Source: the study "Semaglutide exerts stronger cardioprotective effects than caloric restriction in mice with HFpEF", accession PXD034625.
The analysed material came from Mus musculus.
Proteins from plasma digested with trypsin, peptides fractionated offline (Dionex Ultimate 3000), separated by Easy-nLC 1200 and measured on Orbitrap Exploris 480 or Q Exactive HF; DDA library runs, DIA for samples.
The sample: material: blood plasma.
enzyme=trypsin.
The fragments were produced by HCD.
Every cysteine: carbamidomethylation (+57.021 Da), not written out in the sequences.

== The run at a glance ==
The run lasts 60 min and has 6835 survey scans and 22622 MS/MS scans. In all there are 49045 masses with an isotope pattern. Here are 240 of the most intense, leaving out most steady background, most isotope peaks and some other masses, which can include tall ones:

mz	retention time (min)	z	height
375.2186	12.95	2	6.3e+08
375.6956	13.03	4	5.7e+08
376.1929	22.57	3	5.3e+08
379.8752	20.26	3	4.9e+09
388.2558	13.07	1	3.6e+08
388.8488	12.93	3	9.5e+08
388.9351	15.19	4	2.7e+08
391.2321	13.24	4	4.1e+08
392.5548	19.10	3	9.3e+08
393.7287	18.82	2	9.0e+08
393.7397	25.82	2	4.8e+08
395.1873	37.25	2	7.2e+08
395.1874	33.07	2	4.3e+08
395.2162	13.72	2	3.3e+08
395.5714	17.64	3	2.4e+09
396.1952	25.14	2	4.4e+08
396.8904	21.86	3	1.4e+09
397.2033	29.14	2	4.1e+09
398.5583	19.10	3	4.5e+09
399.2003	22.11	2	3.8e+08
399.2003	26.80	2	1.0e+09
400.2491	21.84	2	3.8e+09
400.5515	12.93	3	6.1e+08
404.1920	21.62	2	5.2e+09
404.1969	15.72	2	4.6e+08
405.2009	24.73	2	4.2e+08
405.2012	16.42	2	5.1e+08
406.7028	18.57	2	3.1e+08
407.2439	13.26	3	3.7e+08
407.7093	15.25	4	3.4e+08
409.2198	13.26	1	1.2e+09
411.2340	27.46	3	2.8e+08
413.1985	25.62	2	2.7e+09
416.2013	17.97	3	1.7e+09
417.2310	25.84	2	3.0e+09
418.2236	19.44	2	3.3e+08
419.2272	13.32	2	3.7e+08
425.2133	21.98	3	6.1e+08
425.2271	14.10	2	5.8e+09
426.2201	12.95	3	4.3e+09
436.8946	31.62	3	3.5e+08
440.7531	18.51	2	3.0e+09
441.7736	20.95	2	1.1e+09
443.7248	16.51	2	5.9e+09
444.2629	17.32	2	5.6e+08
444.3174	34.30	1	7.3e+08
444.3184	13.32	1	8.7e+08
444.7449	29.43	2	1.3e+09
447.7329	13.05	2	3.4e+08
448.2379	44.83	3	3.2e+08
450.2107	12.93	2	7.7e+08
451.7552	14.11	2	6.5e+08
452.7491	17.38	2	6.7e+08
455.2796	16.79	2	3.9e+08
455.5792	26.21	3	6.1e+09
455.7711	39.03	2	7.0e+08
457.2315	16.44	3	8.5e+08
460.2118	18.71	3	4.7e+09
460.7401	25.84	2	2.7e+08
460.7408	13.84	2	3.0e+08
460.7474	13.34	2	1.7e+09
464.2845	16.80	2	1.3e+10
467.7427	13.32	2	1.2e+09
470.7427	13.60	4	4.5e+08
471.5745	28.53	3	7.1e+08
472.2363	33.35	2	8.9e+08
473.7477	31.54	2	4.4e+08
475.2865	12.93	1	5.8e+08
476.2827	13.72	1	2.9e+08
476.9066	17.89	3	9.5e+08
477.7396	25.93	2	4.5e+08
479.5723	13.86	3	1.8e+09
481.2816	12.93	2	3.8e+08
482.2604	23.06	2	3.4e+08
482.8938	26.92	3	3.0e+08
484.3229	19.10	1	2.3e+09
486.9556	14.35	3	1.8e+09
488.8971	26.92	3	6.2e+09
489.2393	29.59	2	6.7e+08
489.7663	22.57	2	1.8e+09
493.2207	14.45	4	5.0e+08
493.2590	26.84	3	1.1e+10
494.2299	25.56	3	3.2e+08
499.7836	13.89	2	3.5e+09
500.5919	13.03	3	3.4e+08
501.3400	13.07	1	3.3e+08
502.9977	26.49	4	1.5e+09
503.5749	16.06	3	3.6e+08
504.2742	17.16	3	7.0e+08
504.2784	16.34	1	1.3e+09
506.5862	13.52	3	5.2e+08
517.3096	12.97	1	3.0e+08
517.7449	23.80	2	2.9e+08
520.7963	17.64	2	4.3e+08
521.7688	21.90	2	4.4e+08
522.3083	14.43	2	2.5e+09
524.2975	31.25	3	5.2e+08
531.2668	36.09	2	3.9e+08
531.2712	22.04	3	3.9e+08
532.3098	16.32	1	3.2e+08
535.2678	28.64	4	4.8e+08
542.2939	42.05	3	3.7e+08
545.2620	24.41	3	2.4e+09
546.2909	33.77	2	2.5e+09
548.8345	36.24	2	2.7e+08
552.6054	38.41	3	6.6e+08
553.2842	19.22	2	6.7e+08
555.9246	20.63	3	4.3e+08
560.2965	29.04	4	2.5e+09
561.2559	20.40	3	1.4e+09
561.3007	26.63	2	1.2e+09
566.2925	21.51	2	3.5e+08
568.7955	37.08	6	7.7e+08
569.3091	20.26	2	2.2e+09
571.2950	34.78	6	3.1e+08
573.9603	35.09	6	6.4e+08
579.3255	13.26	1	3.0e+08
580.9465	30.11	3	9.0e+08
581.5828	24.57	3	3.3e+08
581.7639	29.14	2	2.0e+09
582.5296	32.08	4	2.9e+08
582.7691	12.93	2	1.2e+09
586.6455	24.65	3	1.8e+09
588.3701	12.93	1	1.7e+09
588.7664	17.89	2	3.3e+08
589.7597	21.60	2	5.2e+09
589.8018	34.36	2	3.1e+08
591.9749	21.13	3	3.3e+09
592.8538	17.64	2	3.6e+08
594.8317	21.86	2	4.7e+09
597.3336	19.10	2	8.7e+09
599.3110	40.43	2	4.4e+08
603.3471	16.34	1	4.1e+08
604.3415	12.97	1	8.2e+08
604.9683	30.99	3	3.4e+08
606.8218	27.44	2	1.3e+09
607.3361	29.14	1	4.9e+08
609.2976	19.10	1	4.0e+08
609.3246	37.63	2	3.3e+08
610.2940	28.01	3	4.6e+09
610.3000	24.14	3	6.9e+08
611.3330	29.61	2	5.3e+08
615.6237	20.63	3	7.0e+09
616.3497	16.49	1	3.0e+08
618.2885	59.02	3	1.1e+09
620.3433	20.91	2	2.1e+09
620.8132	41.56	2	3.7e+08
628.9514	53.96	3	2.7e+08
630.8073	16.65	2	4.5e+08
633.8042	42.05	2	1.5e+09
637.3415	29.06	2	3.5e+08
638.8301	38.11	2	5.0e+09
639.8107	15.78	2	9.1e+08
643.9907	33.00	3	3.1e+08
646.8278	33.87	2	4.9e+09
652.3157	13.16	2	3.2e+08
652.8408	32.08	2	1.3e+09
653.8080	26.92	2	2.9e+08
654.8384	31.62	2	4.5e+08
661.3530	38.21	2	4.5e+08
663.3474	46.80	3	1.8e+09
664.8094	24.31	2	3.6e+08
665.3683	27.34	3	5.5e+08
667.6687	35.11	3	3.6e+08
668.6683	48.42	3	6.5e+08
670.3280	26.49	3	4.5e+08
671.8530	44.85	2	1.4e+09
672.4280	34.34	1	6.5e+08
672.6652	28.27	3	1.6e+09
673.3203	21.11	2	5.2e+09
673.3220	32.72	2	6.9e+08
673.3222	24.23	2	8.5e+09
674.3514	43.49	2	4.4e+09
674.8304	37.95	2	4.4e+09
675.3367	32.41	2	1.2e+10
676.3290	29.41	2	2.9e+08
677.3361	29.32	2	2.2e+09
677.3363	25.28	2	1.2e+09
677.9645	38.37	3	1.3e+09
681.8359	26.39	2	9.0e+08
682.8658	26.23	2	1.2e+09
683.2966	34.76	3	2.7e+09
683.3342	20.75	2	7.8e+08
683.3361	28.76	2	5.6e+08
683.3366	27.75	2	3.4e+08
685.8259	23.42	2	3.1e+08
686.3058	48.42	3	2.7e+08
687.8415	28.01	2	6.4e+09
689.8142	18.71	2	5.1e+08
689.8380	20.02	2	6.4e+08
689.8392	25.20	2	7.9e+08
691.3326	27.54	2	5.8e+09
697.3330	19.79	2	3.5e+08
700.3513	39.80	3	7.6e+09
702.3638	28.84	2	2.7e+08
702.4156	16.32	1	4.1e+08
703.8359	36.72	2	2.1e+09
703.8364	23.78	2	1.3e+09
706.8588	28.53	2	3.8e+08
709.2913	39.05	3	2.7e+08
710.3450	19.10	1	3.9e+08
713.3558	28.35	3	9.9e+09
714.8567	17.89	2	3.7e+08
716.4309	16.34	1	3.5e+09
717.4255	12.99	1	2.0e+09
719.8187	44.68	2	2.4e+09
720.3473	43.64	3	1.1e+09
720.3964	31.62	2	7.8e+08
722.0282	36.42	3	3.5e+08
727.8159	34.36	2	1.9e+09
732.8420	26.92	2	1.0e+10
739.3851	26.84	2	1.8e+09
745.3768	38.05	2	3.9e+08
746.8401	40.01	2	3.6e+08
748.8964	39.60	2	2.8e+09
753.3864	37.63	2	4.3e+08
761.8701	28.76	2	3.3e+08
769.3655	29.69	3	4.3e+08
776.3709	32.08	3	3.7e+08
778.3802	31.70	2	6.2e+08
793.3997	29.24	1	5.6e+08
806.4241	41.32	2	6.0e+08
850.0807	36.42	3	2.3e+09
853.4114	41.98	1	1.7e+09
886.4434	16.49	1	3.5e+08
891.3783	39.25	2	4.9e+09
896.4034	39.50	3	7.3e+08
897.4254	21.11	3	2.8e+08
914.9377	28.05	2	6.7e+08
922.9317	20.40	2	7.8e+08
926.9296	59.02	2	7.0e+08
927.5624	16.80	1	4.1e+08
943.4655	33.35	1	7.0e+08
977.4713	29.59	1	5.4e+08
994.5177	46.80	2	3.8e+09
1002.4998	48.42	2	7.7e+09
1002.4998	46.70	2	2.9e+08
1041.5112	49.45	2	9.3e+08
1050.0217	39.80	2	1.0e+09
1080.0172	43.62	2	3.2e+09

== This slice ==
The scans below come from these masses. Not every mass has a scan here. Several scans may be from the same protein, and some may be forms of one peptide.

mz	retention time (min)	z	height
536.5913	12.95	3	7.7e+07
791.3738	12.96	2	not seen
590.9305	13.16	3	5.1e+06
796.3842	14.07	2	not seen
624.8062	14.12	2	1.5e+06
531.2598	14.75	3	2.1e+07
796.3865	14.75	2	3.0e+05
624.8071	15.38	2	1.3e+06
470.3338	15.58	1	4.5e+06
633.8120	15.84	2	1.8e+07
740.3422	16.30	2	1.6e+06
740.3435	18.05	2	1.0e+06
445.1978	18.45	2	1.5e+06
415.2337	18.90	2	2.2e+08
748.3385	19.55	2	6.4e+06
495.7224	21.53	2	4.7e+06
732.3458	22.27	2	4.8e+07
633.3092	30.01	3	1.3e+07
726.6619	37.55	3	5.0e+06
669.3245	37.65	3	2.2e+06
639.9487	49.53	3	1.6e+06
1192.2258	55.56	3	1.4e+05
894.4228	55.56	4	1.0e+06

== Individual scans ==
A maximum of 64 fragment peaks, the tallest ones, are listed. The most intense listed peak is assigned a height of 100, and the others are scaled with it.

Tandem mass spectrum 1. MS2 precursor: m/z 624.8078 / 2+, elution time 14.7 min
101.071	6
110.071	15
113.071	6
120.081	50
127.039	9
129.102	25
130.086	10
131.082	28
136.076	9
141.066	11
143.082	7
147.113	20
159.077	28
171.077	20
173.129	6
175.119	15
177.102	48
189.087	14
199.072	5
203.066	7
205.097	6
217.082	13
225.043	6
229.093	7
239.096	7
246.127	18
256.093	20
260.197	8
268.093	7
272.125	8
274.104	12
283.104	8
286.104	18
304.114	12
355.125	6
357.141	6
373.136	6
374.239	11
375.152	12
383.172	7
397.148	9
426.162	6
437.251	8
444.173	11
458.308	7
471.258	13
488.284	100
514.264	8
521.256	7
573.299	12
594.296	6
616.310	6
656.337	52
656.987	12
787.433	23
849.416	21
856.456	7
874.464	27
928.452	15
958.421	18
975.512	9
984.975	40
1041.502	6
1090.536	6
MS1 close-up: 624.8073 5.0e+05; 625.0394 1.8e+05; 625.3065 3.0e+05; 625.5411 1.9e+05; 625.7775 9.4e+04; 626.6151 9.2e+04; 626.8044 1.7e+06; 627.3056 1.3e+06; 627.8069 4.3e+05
Potential peptides:
- GTDTSNKS(-h2o)EISK: 15%
- GTDTSNKSEIS(-h2o)K: 10%
- GTDTSNKSE(-h2o)ISK: 10%
Too few site-determining ions to place the modification firmly.
Explained peaks (best match): y1-H2O at 129.102, y1-NH3 at 130.086, a2 at 131.082, b2-H2O at 141.066, y1 at 147.113, b2 at 159.077, b3-H2O at 256.093, b3 at 274.104, internal DTS-H2O at 286.104, internal DTS at 304.114, b4-H2O at 357.141, b4 at 375.152, b5-H2O at 444.173, y7 at 787.433, y8-H2O at 856.456, y8 at 874.464, y9 at 975.512, y10 at 1090.536

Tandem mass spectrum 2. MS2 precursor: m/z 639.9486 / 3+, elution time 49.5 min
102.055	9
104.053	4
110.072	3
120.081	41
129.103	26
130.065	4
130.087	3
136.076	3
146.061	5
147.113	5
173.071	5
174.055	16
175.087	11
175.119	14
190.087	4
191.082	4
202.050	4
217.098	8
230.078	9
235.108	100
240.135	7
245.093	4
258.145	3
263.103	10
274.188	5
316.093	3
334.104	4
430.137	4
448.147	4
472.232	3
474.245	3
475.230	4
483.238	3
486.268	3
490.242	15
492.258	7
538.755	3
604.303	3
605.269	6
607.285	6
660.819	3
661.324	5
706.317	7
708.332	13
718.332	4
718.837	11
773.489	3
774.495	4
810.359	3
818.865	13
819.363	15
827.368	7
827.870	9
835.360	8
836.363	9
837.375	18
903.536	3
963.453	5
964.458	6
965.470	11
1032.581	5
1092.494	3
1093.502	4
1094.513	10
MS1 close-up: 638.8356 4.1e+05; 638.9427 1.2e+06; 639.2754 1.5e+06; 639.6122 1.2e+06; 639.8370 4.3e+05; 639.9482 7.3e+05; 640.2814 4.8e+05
Potential peptides: unknown

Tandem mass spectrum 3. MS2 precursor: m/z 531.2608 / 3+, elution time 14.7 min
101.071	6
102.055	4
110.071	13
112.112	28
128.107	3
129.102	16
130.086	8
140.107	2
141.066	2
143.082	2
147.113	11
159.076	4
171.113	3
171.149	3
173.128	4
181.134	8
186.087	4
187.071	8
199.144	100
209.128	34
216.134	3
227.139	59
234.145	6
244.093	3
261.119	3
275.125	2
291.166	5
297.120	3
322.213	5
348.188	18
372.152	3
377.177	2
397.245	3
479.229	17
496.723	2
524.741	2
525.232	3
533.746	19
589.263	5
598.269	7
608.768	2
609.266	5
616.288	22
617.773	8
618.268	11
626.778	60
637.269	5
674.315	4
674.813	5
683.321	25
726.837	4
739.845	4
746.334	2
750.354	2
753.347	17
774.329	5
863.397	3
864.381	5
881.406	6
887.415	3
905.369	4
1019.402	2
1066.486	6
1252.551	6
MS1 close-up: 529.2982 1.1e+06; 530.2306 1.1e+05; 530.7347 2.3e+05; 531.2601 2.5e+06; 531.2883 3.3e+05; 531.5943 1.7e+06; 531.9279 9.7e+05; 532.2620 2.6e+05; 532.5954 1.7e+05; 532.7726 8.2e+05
Potential peptides:
- (+26)-LSIGEGQQHHMGGSK: 85%
Explained peaks: Imm-Q at 101.071, Imm-E at 102.055, Imm-H at 110.071, a1 at 112.112, y1-H2O at 129.102, y1-NH3 at 130.086, b1 at 140.107, y1 at 147.113, internal GE-CO at 159.076, internal IG at 171.113, internal GQ at 186.087, internal GE at 187.071, a2 at 199.144, b2-H2O at 209.128, y2-H2O at 216.134, b2 at 227.139, y2 at 234.145, internal GEG at 244.093, internal HH at 275.125, y3 at 291.166, b3-H2O at 322.213, y4 at 348.188, internal GEGQ at 372.152, y7^2+ at 377.177, b4 at 397.245, y5 at 479.229, y9-NH3^2+ at 496.723, y10-H2O^2+ at 524.741, y10-NH3^2+ at 525.232, y10^2+ at 533.746, y11-H2O^2+ at 589.263, y11^2+ at 598.269, y6 at 616.288, y12-H2O^2+ at 617.773, y12-NH3^2+ at 618.268, y12^2+ at 626.778, y13-H2O^2+ at 674.315, y13-NH3^2+ at 674.813, y13^2+ at 683.321, y14^2+ at 726.837, y7 at 753.347, y8-H2O at 863.397, y8-NH3 at 864.381, y8 at 881.406, y10 at 1066.486, y12 at 1252.551

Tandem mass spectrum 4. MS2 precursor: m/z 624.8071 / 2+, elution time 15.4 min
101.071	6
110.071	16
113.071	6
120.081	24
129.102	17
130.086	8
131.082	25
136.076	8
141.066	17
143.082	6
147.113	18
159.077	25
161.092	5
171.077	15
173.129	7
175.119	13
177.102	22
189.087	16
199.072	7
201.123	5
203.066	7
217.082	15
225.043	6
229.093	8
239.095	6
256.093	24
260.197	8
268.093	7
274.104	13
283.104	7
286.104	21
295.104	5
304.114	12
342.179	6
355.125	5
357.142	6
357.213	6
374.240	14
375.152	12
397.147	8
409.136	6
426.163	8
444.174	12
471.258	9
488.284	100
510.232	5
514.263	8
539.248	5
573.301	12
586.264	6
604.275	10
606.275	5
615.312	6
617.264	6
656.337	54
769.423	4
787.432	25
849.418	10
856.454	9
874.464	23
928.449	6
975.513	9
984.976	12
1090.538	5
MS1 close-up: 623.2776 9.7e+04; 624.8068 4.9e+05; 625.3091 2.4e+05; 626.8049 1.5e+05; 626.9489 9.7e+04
Potential peptides:
- GTDTSNKS(-h2o)EISK: 15%
- GTDTSNKSEIS(-h2o)K: 15%
- GTDTSNKSE(-h2o)ISK: 10%
Too few site-determining ions to place the modification firmly.
Explained peaks (best match): y1-H2O at 129.102, y1-NH3 at 130.086, a2 at 131.082, b2-H2O at 141.066, y1 at 147.113, b2 at 159.077, b3-H2O at 256.093, b3 at 274.104, internal DTS-H2O at 286.104, internal DTS at 304.114, b4-H2O at 357.142, b4 at 375.152, b5-H2O at 444.174, y7-H2O at 769.423, y7 at 787.432, y8-H2O at 856.454, y8 at 874.464, y9 at 975.513, y10 at 1090.538

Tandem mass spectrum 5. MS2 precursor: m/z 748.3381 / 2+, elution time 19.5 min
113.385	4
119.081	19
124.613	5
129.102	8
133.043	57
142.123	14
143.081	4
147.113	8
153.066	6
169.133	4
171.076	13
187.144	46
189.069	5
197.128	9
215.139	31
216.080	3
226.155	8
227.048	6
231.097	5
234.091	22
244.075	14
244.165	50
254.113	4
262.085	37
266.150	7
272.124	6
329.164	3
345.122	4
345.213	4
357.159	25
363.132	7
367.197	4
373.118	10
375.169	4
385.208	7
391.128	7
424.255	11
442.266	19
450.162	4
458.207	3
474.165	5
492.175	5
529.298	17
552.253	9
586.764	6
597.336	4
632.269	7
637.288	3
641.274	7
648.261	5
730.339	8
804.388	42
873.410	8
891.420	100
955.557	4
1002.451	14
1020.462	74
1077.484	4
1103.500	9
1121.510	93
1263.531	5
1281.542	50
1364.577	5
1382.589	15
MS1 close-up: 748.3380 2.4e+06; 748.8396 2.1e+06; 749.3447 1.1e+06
Potential peptides:
- ITCTESGW(diox)SPTPK: 90%
Explained peaks: y1-H2O at 129.102, Imm-C(cam) at 133.043, y1 at 147.113, a2 at 187.144, b2-H2O at 197.128, b2 at 215.139, y2-H2O at 226.155, internal TE at 231.097, internal TC-CO at 234.091, internal TC-H2O at 244.075, y2 at 244.165, internal TC at 262.085, internal TCT-H2O at 345.122, y3 at 345.213, b3-H2O at 357.159, internal TCT at 363.132, internal CTE-H2O at 373.118, b3 at 375.169, internal CTE at 391.128, y4-H2O at 424.255, y4 at 442.266, internal SGW(diox)S at 450.162, b4-H2O at 458.207, internal TCTE at 492.175, y5 at 529.298, y10-H2O^2+ at 552.253, y11-H2O^2+ at 632.269, y11^2+ at 641.274, y6-NH3 at 730.339, y7 at 804.388, y8-H2O at 873.410, y8 at 891.420, y9-H2O at 1002.451, y9 at 1020.462, y10-H2O at 1103.500, y10 at 1121.510, y11-H2O at 1263.531, y11 at 1281.542, y12-H2O at 1364.577, y12 at 1382.589

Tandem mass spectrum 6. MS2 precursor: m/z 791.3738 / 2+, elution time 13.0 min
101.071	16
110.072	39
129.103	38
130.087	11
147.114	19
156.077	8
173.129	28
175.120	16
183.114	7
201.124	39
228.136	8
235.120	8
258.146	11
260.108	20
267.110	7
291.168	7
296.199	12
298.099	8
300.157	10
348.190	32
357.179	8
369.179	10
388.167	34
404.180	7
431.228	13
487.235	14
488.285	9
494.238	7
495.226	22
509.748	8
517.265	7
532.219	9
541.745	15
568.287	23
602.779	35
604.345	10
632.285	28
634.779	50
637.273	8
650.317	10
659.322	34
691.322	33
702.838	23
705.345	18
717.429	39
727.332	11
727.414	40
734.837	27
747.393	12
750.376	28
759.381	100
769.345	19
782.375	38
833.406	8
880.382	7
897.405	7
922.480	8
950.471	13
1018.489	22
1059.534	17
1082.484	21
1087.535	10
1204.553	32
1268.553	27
Against scan 3, this peptide measures about 10.03 Da lighter. Shared peaks include scan 3's y1, y3 and y4.
Potential peptides:
- LSIGEGQQHHM(ox)GGSK: 99%
Explained peaks: Imm-Q at 101.071, Imm-H at 110.072, y1-H2O at 129.103, y1-NH3 at 130.087, y1 at 147.114, a2 at 173.129, b2-H2O at 183.114, b2 at 201.124, internal SIG at 258.146, y3 at 291.168, b3-H2O at 296.199, internal IGE at 300.157, y4 at 348.190, internal IGEG at 357.179, y5-CH4SO at 431.228, y5 at 495.226, y10-CH4SO^2+ at 509.748, y10^2+ at 541.745, y6-CH4SO at 568.287, y12-CH4SO^2+ at 602.779, y6 at 632.285, y12^2+ at 634.779, y13-CH4SO^2+ at 659.322, y13^2+ at 691.322, y14-CH4SO^2+ at 702.838, y7-CH4SO at 705.345, y14^2+ at 734.837, p-CH4SO^2+ at 759.381, y7 at 769.345, p-H2O^2+ at 782.375, y8-CH4SO at 833.406, y8-NH3 at 880.382, y8 at 897.405, a9 at 922.480, b9 at 950.471, y10-CH4SO at 1018.489, a10 at 1059.534, y10 at 1082.484, b10 at 1087.535, y12-CH4SO at 1204.553, y12 at 1268.553

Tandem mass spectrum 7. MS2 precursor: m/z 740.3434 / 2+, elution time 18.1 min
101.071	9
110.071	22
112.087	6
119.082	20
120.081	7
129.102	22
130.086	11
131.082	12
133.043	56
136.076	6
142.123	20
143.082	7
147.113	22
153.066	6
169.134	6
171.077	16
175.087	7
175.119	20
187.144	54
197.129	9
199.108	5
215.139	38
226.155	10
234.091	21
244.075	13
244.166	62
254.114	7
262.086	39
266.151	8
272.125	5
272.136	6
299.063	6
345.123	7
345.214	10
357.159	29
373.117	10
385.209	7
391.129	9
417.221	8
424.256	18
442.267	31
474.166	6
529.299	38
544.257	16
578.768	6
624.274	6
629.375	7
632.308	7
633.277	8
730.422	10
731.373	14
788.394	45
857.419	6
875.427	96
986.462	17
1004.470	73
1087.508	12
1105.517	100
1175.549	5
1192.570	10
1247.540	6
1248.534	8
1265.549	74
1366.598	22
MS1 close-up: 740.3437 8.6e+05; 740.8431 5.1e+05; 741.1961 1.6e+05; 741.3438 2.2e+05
Against scan 5, this peptide measures about 15.99 Da lighter. Recurring here: that scan's b2, y1, y2, y3, y4 and y5. Moved by the same mass: that scan's y7 to 788.394, y8 to 875.427, y9 to 1004.470, y10 to 1105.517, y11 to 1265.549.
Potential peptides:
- ITCTESGW(ox)SPTPK: 90%
Explained peaks: y1-H2O at 129.102, y1-NH3 at 130.086, Imm-C(cam) at 133.043, y1 at 147.113, a2 at 187.144, b2-H2O at 197.129, internal PT at 199.108, b2 at 215.139, y2-H2O at 226.155, internal TC-CO at 234.091, internal TC-H2O at 244.075, y2 at 244.166, internal TC at 262.086, y3 at 345.214, b3-H2O at 357.159, internal CTE-H2O at 373.117, internal CTE at 391.129, y4-H2O at 424.256, y4 at 442.267, y5 at 529.299, y10-H2O^2+ at 544.257, y11-H2O^2+ at 624.274, y11^2+ at 633.277, y6 at 731.373, y7 at 788.394, y8-H2O at 857.419, y8 at 875.427, y9-H2O at 986.462, y9 at 1004.470, y10-H2O at 1087.508, y10 at 1105.517, y11-H2O at 1247.540, y11-H2O iso1 at 1248.534, y11 at 1265.549, y12 at 1366.598

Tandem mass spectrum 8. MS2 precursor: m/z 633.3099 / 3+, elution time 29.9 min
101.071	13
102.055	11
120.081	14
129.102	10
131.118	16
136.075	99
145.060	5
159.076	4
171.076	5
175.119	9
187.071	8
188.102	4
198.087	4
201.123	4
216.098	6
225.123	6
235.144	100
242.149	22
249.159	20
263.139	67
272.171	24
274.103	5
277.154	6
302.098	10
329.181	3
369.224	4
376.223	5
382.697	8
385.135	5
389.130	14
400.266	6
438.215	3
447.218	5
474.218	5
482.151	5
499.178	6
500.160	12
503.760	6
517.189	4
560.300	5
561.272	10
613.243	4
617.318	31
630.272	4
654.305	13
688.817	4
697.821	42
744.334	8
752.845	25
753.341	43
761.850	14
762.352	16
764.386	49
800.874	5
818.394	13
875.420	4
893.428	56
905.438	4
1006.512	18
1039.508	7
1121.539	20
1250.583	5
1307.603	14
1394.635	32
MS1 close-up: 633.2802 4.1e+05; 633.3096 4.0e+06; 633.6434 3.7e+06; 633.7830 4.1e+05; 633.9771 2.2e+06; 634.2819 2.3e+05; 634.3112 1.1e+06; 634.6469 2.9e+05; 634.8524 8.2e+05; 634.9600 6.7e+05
Potential peptides:
- VYIQSGEDIEFGCKPR: 99%
Explained peaks: Imm-Q at 101.071, Imm-E at 102.055, Imm-F at 120.081, Imm-Y at 136.075, internal SG at 145.060, internal GE-CO at 159.076, y1 at 175.119, internal GE at 187.071, internal QS-CO at 188.102, internal QS-H2O at 198.087, internal QS at 216.098, a2 at 235.144, internal IQ at 242.149, internal YI-CO at 249.159, b2 at 263.139, y2 at 272.171, internal SGE at 274.103, internal YI at 277.154, internal GED at 302.098, internal IQS at 329.181, b3 at 376.223, y6^2+ at 382.697, internal SGED at 389.130, y3 at 400.266, y7-H2O^2+ at 438.215, y7^2+ at 447.218, y8^2+ at 503.760, y4 at 560.300, y9^2+ at 561.272, y5 at 617.318, y11^2+ at 654.305, y12-H2O^2+ at 688.817, y12^2+ at 697.821, y13-H2O^2+ at 752.845, y13-NH3^2+ at 753.341, y13^2+ at 761.850, y13^2+ iso1 at 762.352, y6 at 764.386, y14^2+ at 818.394, y7-H2O at 875.420, y7 at 893.428, y8 at 1006.512, y9 at 1121.539, y10 at 1250.583, y11 at 1307.603, y12 at 1394.635

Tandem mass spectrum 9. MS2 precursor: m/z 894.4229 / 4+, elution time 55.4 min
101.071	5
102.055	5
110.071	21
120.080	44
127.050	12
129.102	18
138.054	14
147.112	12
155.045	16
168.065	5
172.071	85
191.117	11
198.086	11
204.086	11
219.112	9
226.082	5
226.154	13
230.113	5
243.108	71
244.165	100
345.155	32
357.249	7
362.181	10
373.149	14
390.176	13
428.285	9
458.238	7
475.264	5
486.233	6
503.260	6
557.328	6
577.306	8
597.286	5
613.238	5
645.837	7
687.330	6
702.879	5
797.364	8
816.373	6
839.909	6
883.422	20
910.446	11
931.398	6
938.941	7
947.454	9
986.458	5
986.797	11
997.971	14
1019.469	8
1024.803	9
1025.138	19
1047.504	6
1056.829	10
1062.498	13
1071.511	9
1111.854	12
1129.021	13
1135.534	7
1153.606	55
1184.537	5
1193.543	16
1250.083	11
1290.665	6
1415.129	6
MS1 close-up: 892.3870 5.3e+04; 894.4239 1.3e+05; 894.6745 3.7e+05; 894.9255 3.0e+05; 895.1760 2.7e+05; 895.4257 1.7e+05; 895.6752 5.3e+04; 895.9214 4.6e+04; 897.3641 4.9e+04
Potential peptides:
- GNAFLDTDNKIEDFTQSCDLHPGDDLVEALPK: 99%
Explained peaks: Imm-Q at 101.071, Imm-E at 102.055, Imm-H at 110.071, Imm-F at 120.080, y1-H2O at 129.102, y1 at 147.112, b2-NH3 at 155.045, b2 at 172.071, internal AF-CO at 191.117, internal AF at 219.112, b3-NH3 at 226.082, y2-H2O at 226.154, internal TQ at 230.113, b3 at 243.108, y2 at 244.165, y3 at 357.249, a4 at 362.181, b4-NH3 at 373.149, b4 at 390.176, y4 at 428.285, a5 at 475.264, b5-NH3 at 486.233, b5 at 503.260, y5 at 557.328, y11^2+ at 577.306, internal PGDDLV at 597.286, y12^2+ at 645.837, y15^2+ at 839.909, y16^2+ at 883.422, y17-NH3^2+ at 938.941, y17^2+ at 947.454, y26^3+ at 986.458, y26^3+ iso1 at 986.797, y18^2+ at 997.971, y27^3+ at 1024.803, y27^3+ iso1 at 1025.138, y28^3+ at 1062.498, y19^2+ at 1071.511, y20^2+ at 1129.021, y11 at 1153.606, y21-H2O^2+ at 1184.537, y21^2+ at 1193.543, y22^2+ at 1250.083, y12 at 1290.665

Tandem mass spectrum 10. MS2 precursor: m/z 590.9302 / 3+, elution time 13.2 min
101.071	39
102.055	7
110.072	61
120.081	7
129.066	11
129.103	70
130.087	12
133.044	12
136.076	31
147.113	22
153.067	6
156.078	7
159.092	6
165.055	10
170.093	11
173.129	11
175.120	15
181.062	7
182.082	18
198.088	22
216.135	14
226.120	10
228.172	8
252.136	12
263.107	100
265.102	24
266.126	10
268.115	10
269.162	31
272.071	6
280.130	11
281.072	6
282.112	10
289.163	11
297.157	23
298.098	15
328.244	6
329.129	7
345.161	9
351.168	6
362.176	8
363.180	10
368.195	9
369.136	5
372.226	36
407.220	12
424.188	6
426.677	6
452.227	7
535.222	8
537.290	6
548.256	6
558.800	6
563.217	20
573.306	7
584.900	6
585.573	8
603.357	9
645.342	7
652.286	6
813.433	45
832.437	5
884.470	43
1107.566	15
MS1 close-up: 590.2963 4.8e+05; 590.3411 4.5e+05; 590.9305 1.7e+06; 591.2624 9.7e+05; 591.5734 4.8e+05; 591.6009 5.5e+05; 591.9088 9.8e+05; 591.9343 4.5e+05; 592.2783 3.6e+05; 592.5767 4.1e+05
Potential peptides:
- CHAGHLNGVYHQGGTY: 85%
Explained peaks: Imm-Q at 101.071, Imm-H at 110.072, a1 at 133.044, Imm-Y at 136.076, y1 at 182.082, b5^2+ at 282.112, b2 at 298.098, b3 at 369.136, b8^2+ at 424.188, a5 at 535.222, b5 at 563.217

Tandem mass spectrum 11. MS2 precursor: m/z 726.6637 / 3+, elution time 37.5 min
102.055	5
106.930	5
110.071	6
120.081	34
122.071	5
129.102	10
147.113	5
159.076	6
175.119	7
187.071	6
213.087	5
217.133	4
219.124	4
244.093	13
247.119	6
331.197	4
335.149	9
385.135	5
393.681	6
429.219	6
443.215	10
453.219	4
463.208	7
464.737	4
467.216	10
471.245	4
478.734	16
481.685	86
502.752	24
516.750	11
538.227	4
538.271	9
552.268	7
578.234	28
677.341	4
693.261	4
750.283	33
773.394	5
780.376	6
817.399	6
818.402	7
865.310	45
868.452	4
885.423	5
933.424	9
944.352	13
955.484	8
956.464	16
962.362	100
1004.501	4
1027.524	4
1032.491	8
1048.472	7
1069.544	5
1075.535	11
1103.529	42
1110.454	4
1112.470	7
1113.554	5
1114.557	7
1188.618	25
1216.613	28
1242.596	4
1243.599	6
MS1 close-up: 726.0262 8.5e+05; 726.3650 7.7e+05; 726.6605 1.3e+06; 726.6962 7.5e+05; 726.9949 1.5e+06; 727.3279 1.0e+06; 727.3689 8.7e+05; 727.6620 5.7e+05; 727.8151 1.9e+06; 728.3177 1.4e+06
Potential peptides:
- FPSLRGDCVALPN(deam)GDGGECR: 99%
Explained peaks: Imm-E at 102.055, Imm-F at 120.081, internal GE-CO at 159.076, y1 at 175.119, internal GE at 187.071, internal PN(deam) at 213.087, a2 at 217.133, internal GGE at 244.093, y2 at 335.149, internal PN(deam)GD at 385.135, b8^2+ at 467.216, y9^2+ at 481.685, b9^2+ at 516.750, y10^2+ at 538.227, b10^2+ at 552.268, y5 at 578.234, y6 at 693.261, y7 at 750.283, b7 at 773.394, y8 at 865.310, b8 at 933.424, y9-H2O at 944.352, y9 at 962.362, a9 at 1004.501, b9 at 1032.491, a10 at 1075.535, b10 at 1103.529, a11 at 1188.618, b11 at 1216.613

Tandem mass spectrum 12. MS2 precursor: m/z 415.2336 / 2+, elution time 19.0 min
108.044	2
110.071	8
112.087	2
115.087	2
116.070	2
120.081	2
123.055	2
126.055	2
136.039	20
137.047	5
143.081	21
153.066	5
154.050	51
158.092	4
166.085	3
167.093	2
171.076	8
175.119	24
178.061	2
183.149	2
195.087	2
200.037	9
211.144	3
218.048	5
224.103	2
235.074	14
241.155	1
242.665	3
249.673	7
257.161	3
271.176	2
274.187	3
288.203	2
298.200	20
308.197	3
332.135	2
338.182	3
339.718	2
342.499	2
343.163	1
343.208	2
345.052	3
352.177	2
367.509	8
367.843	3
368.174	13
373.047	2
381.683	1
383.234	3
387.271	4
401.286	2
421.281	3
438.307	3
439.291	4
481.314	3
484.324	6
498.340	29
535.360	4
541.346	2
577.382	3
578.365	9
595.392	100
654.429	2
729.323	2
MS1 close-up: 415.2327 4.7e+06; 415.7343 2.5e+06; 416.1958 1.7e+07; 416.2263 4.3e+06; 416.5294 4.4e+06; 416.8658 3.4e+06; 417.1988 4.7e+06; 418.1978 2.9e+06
Potential peptides:
- M(ox)SPLPLR: 70%
- M(ox)SPPLLR: 15%
The order of two neighbouring residues is in doubt.
Explained peaks (best match): Imm-R-NH3 at 112.087, y1-NH3 at 158.092, b2-CH4SO at 171.076, y1 at 175.119, internal PL-CO at 183.149, internal PL at 211.144, b2 at 235.074, y4^2+ at 249.673, y2-NH3 at 271.176, y2 at 288.203, y5^2+ at 298.200, internal PLP at 308.197, p-CH4SO^2+ at 383.234, internal PLPL at 421.281, y4-NH3 at 481.314, y4 at 498.340, y5-NH3 at 578.365, y5 at 595.392

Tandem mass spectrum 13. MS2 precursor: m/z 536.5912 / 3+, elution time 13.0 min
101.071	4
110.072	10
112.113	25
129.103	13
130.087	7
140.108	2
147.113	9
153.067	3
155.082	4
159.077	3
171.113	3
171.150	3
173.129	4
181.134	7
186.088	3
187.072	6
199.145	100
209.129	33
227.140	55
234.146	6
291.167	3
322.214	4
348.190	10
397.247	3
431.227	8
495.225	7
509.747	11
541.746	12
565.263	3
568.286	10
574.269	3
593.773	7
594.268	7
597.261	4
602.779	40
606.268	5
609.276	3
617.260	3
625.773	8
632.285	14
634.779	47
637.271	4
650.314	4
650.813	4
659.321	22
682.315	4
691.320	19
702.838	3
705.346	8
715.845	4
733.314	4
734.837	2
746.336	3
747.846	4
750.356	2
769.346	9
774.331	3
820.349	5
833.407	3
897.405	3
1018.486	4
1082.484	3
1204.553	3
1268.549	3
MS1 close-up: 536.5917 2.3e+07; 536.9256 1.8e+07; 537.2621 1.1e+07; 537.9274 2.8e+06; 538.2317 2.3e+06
Compared with scan 3, the neutral mass is about 15.99 Da heavier. The peaks in common include that scan's b1, b2, b4, y1, y2, y3 and y4. Moved by the same mass: scan 3's y5 to 495.225, y6 to 632.285, y7 to 769.346, y8 to 897.405, y10 to 1082.484.
Potential peptides:
- (+26)-LSIGEGQQHHM(ox)GGSK: 85%
Explained peaks: Imm-Q at 101.071, Imm-H at 110.072, a1 at 112.113, y1-H2O at 129.103, y1-NH3 at 130.087, b1 at 140.108, y1 at 147.113, internal GE-CO at 159.077, internal IG at 171.113, internal GQ at 186.088, internal GE at 187.072, a2 at 199.145, b2-H2O at 209.129, b2 at 227.140, y2 at 234.146, y3 at 291.167, b3-H2O at 322.214, y4 at 348.190, b4 at 397.247, y5-CH4SO at 431.227, y5 at 495.225, y10-CH4SO^2+ at 509.747, y10^2+ at 541.746, y6-CH4SO at 568.286, y11-CH4SO^2+ at 574.269, y11-H2O^2+ at 597.261, y12-CH4SO^2+ at 602.779, y11^2+ at 606.268, y12-H2O^2+ at 625.773, y6 at 632.285, y12^2+ at 634.779, y13-CH4SO^2+ at 659.321, y13-H2O^2+ at 682.315, y13^2+ at 691.320, y14-CH4SO^2+ at 702.838, y7-CH4SO at 705.346, y14^2+ at 734.837, y7 at 769.346, y8-CH4SO at 833.407, y8 at 897.405, y10-CH4SO at 1018.486, y10 at 1082.484, y12-CH4SO at 1204.553, y12 at 1268.549

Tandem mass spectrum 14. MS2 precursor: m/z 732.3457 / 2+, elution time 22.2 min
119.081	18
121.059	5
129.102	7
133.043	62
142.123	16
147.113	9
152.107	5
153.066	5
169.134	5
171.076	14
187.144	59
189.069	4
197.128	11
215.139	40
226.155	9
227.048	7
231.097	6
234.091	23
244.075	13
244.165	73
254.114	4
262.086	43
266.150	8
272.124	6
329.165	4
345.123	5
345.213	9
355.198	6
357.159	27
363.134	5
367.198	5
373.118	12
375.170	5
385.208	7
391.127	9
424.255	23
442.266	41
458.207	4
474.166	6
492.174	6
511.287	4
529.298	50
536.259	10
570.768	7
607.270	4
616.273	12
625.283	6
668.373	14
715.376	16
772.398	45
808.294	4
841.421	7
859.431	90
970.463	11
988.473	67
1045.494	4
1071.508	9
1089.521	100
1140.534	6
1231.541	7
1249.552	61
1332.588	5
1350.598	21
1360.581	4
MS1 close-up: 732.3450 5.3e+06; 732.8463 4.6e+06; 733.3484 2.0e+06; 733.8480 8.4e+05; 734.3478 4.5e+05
Relative to scan 7, this peptide measures about 16.00 Da lighter. Recurring here: that scan's b2, y1, y2, y3, y4 and y5. Shifted by that mass: scan 7's y6 to 715.376, y7 to 772.398, y8 to 859.431, y9 to 988.473, y10 to 1089.521.
Potential peptides:
- ITCTESGWSPTPK: 99%
Explained peaks: y1-H2O at 129.102, Imm-C(cam) at 133.043, y1 at 147.113, a2 at 187.144, b2-H2O at 197.128, b2 at 215.139, y2-H2O at 226.155, internal TE at 231.097, internal TC-CO at 234.091, internal TC-H2O at 244.075, y2 at 244.165, internal TC at 262.086, internal TCT-H2O at 345.123, y3 at 345.213, b3-H2O at 357.159, internal TCT at 363.134, internal CTE-H2O at 373.118, b3 at 375.170, internal CTE at 391.127, y4-H2O at 424.255, y4 at 442.266, b4-H2O at 458.207, internal TCTE at 492.174, y5-H2O at 511.287, y5 at 529.298, y10-H2O^2+ at 536.259, y11-H2O^2+ at 616.273, y11^2+ at 625.283, y6 at 715.376, y7 at 772.398, y8-H2O at 841.421, y8 at 859.431, y9-H2O at 970.463, y9 at 988.473, y10-H2O at 1071.508, y10 at 1089.521, y11-H2O at 1231.541, y11 at 1249.552, y12-H2O at 1332.588, y12 at 1350.598

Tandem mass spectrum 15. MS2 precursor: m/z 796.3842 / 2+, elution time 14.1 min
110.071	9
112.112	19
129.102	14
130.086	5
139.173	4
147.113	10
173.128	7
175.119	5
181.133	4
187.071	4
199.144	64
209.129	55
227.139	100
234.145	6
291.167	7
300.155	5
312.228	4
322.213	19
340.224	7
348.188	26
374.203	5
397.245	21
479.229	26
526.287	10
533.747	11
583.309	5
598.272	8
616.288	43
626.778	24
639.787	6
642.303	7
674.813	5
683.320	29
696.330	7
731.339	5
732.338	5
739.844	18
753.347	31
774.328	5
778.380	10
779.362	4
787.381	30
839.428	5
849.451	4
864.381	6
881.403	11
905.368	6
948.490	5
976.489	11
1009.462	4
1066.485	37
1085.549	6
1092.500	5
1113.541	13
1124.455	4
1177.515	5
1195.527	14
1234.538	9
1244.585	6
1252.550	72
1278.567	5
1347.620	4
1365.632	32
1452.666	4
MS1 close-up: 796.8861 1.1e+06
The same neutral mass as scan 3, in a different charge state. The peaks in common include that scan's y7, y8, y10, y10^2+, y11^2+, y12, y12^2+ and y13^2+.
Potential peptides:
- (+26)-LSIGEGQQHHMGGSK: 80%
Explained peaks: Imm-H at 110.071, a1 at 112.112, y1-H2O at 129.102, y1-NH3 at 130.086, y1 at 147.113, internal GE at 187.071, a2 at 199.144, b2-H2O at 209.129, b2 at 227.139, y2 at 234.145, y3 at 291.167, internal IGE at 300.155, a3 at 312.228, b3-H2O at 322.213, b3 at 340.224, y4 at 348.188, b4 at 397.245, y5 at 479.229, b5 at 526.287, y10^2+ at 533.747, b6 at 583.309, y11^2+ at 598.272, y6 at 616.288, y12^2+ at 626.778, b12-H2O^2+ at 642.303, y13-NH3^2+ at 674.813, y13^2+ at 683.320, y7 at 753.347, p-H2O^2+ at 787.381, b8 at 839.428, y8-NH3 at 864.381, y8 at 881.403, a9 at 948.490, b9 at 976.489, y9 at 1009.462, y10 at 1066.485, a10 at 1085.549, b10 at 1113.541, y11-H2O at 1177.515, y11 at 1195.527, y12-H2O at 1234.538, b11 at 1244.585, y12 at 1252.550, y13-H2O at 1347.620, y13 at 1365.632, y14 at 1452.666

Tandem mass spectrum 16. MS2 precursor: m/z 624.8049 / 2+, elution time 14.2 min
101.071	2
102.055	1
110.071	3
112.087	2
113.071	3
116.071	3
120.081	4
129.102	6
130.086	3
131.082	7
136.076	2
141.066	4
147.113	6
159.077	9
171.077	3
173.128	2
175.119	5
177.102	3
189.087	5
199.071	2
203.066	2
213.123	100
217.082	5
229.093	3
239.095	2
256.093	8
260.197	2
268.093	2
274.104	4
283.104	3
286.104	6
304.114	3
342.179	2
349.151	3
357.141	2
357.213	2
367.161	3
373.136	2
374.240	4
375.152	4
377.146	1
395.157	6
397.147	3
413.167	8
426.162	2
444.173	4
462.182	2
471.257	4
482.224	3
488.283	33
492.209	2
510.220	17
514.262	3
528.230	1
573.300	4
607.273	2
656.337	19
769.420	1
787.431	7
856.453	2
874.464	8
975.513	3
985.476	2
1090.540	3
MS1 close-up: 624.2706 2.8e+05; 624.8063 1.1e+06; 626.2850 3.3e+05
Potential peptides:
- GTDTSNKS(-h2o)EISK: 15%
- GTDTSNKSEIS(-h2o)K: 15%
- GTDTSNKSE(-h2o)ISK: 10%
Too few site-determining ions to place the modification firmly.
Explained peaks (best match): Imm-E at 102.055, y1-H2O at 129.102, y1-NH3 at 130.086, a2 at 131.082, b2-H2O at 141.066, y1 at 147.113, b2 at 159.077, b3-H2O at 256.093, b3 at 274.104, internal DTS-H2O at 286.104, internal DTS at 304.114, b4-H2O at 357.141, b4 at 375.152, b5-H2O at 444.173, b5 at 462.182, y7-H2O at 769.420, y7 at 787.431, y8-H2O at 856.453, y8 at 874.464, y9 at 975.513, y10 at 1090.540

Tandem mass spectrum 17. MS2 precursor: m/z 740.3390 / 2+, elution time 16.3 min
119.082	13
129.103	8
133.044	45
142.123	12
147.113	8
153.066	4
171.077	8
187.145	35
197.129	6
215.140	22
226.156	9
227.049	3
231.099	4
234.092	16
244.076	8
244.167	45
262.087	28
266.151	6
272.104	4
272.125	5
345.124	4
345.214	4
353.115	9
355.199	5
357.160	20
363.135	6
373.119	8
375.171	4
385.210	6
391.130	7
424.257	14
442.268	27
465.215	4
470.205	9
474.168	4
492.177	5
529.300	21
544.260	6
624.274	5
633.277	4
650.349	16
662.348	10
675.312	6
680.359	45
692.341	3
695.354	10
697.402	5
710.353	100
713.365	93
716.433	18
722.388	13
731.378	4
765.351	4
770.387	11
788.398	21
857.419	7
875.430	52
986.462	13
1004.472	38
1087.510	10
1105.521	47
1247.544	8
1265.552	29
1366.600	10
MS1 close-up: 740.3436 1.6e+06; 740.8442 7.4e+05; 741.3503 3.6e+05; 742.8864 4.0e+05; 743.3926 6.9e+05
Same precursor as scan 7, but 2 min earlier. Shared peaks include that scan's y6, y7, y8, y9, y10, y11, y11^2+ and y12.
Potential peptides:
- ITCTESGW(ox)SPTPK: 90%
Explained peaks: y1-H2O at 129.103, Imm-C(cam) at 133.044, y1 at 147.113, a2 at 187.145, b2-H2O at 197.129, b2 at 215.140, y2-H2O at 226.156, internal TE at 231.099, internal TC-CO at 234.092, internal TC-H2O at 244.076, y2 at 244.167, internal TC at 262.087, internal TCT-H2O at 345.124, y3 at 345.214, b3-H2O at 357.160, internal TCT at 363.135, internal CTE-H2O at 373.119, b3 at 375.171, internal CTE at 391.130, y4-H2O at 424.257, y4 at 442.268, internal TCTE at 492.177, y5 at 529.300, y10-H2O^2+ at 544.260, y11-H2O^2+ at 624.274, y11^2+ at 633.277, y6-H2O at 713.365, y6 at 731.378, y7-H2O at 770.387, y7 at 788.398, y8-H2O at 857.419, y8 at 875.430, y9-H2O at 986.462, y9 at 1004.472, y10-H2O at 1087.510, y10 at 1105.521, y11-H2O at 1247.544, y11 at 1265.552, y12 at 1366.600

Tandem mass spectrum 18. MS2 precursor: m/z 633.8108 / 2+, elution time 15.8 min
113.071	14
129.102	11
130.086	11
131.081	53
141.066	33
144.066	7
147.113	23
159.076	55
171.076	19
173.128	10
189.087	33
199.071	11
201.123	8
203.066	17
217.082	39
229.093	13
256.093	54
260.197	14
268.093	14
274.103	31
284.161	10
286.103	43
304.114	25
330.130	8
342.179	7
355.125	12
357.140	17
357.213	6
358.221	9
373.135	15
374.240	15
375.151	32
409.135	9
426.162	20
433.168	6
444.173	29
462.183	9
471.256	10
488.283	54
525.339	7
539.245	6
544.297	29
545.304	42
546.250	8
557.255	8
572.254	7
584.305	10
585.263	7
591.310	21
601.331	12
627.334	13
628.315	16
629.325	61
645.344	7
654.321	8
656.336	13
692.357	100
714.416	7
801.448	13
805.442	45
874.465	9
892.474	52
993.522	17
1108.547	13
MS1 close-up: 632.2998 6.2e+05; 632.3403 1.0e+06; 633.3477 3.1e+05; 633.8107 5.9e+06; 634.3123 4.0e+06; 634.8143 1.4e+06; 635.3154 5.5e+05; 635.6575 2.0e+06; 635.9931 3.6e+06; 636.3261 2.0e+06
Potential peptides:
- GTDTSNKSEISK: 90%
Explained peaks: y1-H2O at 129.102, y1-NH3 at 130.086, a2 at 131.081, b2-H2O at 141.066, y1 at 147.113, b2 at 159.076, b3-H2O at 256.093, b3 at 274.103, internal DTS-H2O at 286.103, internal DTS at 304.114, b4-H2O at 357.140, b4 at 375.151, b5-H2O at 444.173, b5 at 462.183, y7 at 805.442, y8-H2O at 874.465, y8 at 892.474, y9 at 993.522, y10 at 1108.547

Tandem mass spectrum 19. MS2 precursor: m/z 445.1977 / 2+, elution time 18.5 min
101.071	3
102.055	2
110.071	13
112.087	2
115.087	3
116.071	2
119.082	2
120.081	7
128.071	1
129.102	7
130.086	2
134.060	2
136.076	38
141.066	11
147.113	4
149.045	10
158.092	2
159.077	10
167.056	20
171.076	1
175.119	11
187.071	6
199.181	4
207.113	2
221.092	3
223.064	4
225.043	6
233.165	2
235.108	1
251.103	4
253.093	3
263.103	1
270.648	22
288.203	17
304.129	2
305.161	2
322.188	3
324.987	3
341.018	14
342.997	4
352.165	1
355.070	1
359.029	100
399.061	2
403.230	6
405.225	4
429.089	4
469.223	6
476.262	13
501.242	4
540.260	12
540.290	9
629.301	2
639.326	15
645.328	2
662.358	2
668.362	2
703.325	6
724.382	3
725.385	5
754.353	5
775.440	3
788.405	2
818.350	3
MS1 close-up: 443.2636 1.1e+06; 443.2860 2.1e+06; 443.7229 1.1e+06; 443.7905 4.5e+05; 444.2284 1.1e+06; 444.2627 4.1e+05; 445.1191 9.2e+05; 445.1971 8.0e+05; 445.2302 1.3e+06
Potential peptides:
- ADYAM(ox)FR: 95%
Explained peaks: Imm-R-NH3 at 112.087, Imm-F at 120.081, Imm-Y at 136.076, y1-NH3 at 158.092, a2 at 159.077, y1 at 175.119, b2 at 187.071, y2-NH3 at 305.161, y2 at 322.188, y5^2+ at 352.165, y3-CH4SO at 405.225, y3 at 469.223, y4-CH4SO at 476.262, y4 at 540.260, y5-CH4SO at 639.326, y5 at 703.325, y6-CH4SO at 754.353, y6 at 818.350

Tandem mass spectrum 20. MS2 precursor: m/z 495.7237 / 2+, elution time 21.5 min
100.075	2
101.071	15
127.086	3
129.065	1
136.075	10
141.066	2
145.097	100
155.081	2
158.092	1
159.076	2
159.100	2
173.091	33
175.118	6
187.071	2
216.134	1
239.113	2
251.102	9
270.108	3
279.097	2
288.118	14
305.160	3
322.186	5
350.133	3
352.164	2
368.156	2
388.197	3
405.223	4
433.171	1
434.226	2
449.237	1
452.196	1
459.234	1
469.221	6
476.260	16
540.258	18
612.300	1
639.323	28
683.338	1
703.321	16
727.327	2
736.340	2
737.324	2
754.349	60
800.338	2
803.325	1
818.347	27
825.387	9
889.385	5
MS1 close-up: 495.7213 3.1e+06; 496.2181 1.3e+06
Relative to scan 19, the neutral mass is about 101.05 Da heavier. Recurring here: that scan's y1, y2, y3, y4, y5, y5^2+ and y6. Shifted by that mass: scan 19's b2 to 288.118 (b3 here).
Potential peptides:
- TADYAM(ox)FR: 99%
Explained peaks: Imm-Y at 136.075, a2 at 145.097, b2-H2O at 155.081, y1-NH3 at 158.092, internal AD-CO at 159.076, b2 at 173.091, y1 at 175.118, internal AD at 187.071, internal DY-CO at 251.102, b3-H2O at 270.108, internal DY at 279.097, b3 at 288.118, y2-NH3 at 305.160, y2 at 322.186, internal ADY at 350.133, y5^2+ at 352.164, y3-CH4SO at 405.223, b4-H2O at 433.171, y3-NH3 at 452.196, y3 at 469.221, y4-CH4SO at 476.260, y4 at 540.258, y5-CH4SO at 639.323, y5 at 703.321, y6-CH4SO at 754.349, y6-H2O at 800.338, y6 at 818.347, y7-CH4SO at 825.387, y7 at 889.385

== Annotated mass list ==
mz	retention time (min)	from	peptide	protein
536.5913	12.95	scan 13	(+26)-LSIGEGQQHHM(ox)GGSK	Fgg
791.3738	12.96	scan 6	LSIGEGQQHHM(ox)GGSK	Fgg
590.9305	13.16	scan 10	CHAGHLNGVYHQGGTY	Fgg
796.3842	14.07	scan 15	(+26)-LSIGEGQQHHMGGSK (uncertain)	Fgg, if the peptide is right
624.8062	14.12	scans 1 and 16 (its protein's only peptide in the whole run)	GTDTSNKS(-h2o)EISK (only a guess)	Spag9, if the peptide is right (rests on one peptide)
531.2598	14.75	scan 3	(+26)-LSIGEGQQHHMGGSK	Fgg
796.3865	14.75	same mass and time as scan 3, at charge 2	(+26)-LSIGEGQQHHMGGSK	Fgg
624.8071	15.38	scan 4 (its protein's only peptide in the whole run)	GTDTSNKS(-h2o)EISK (only a guess)	Spag9, if the peptide is right (rests on one peptide)
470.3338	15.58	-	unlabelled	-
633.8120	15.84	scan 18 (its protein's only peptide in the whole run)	GTDTSNKSEISK	Spag9 (rests on one peptide)
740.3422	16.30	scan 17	ITCTESGW(ox)SPTPK	Cfhr1
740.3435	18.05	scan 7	ITCTESGW(ox)SPTPK	Cfhr1
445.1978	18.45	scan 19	ADYAM(ox)FR	Fgg
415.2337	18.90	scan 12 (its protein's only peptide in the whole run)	M(ox)SPLPLR (uncertain)	Sap25, if the peptide is right (rests on one peptide)
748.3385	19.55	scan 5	ITCTESGW(diox)SPTPK	Cfhr1
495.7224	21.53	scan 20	TADYAM(ox)FR	Fgg
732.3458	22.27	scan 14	ITCTESGWSPTPK	Cfhr1
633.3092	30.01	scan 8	VYIQSGEDIEFGCKPR	Cfhr1
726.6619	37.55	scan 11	FPSLRGDCVALPN(deam)GDGGECR	Kng2
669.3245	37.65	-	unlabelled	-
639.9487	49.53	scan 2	unlabelled	-
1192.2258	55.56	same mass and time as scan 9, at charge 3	GNAFLDTDNKIEDFTQSCDLHPGDDLVEALPK	Kng2
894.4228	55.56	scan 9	GNAFLDTDNKIEDFTQSCDLHPGDDLVEALPK	Kng2

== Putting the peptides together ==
- Scans 3, 6, 10, 13, 19 and 20: 4 peptides of Fibrinogen gamma chain (Fgg, Q8VCM7). These scans cover residues 284-291, 364-379 and 417-431 of its 436 residues. Scan 15 may belong here too.
- Scans 5, 7, 8, 14 and 17: 2 peptides of Complement factor H-related 1 (Cfhr1, Q61406). These scans cover residues 75-87 and 295-310 of its 343 residues.
- Scans 9 and 11: 2 peptides of HMW kininogen-II (Kng2, Q6S9I3). These scans cover residues 210-261 of its 644 residues.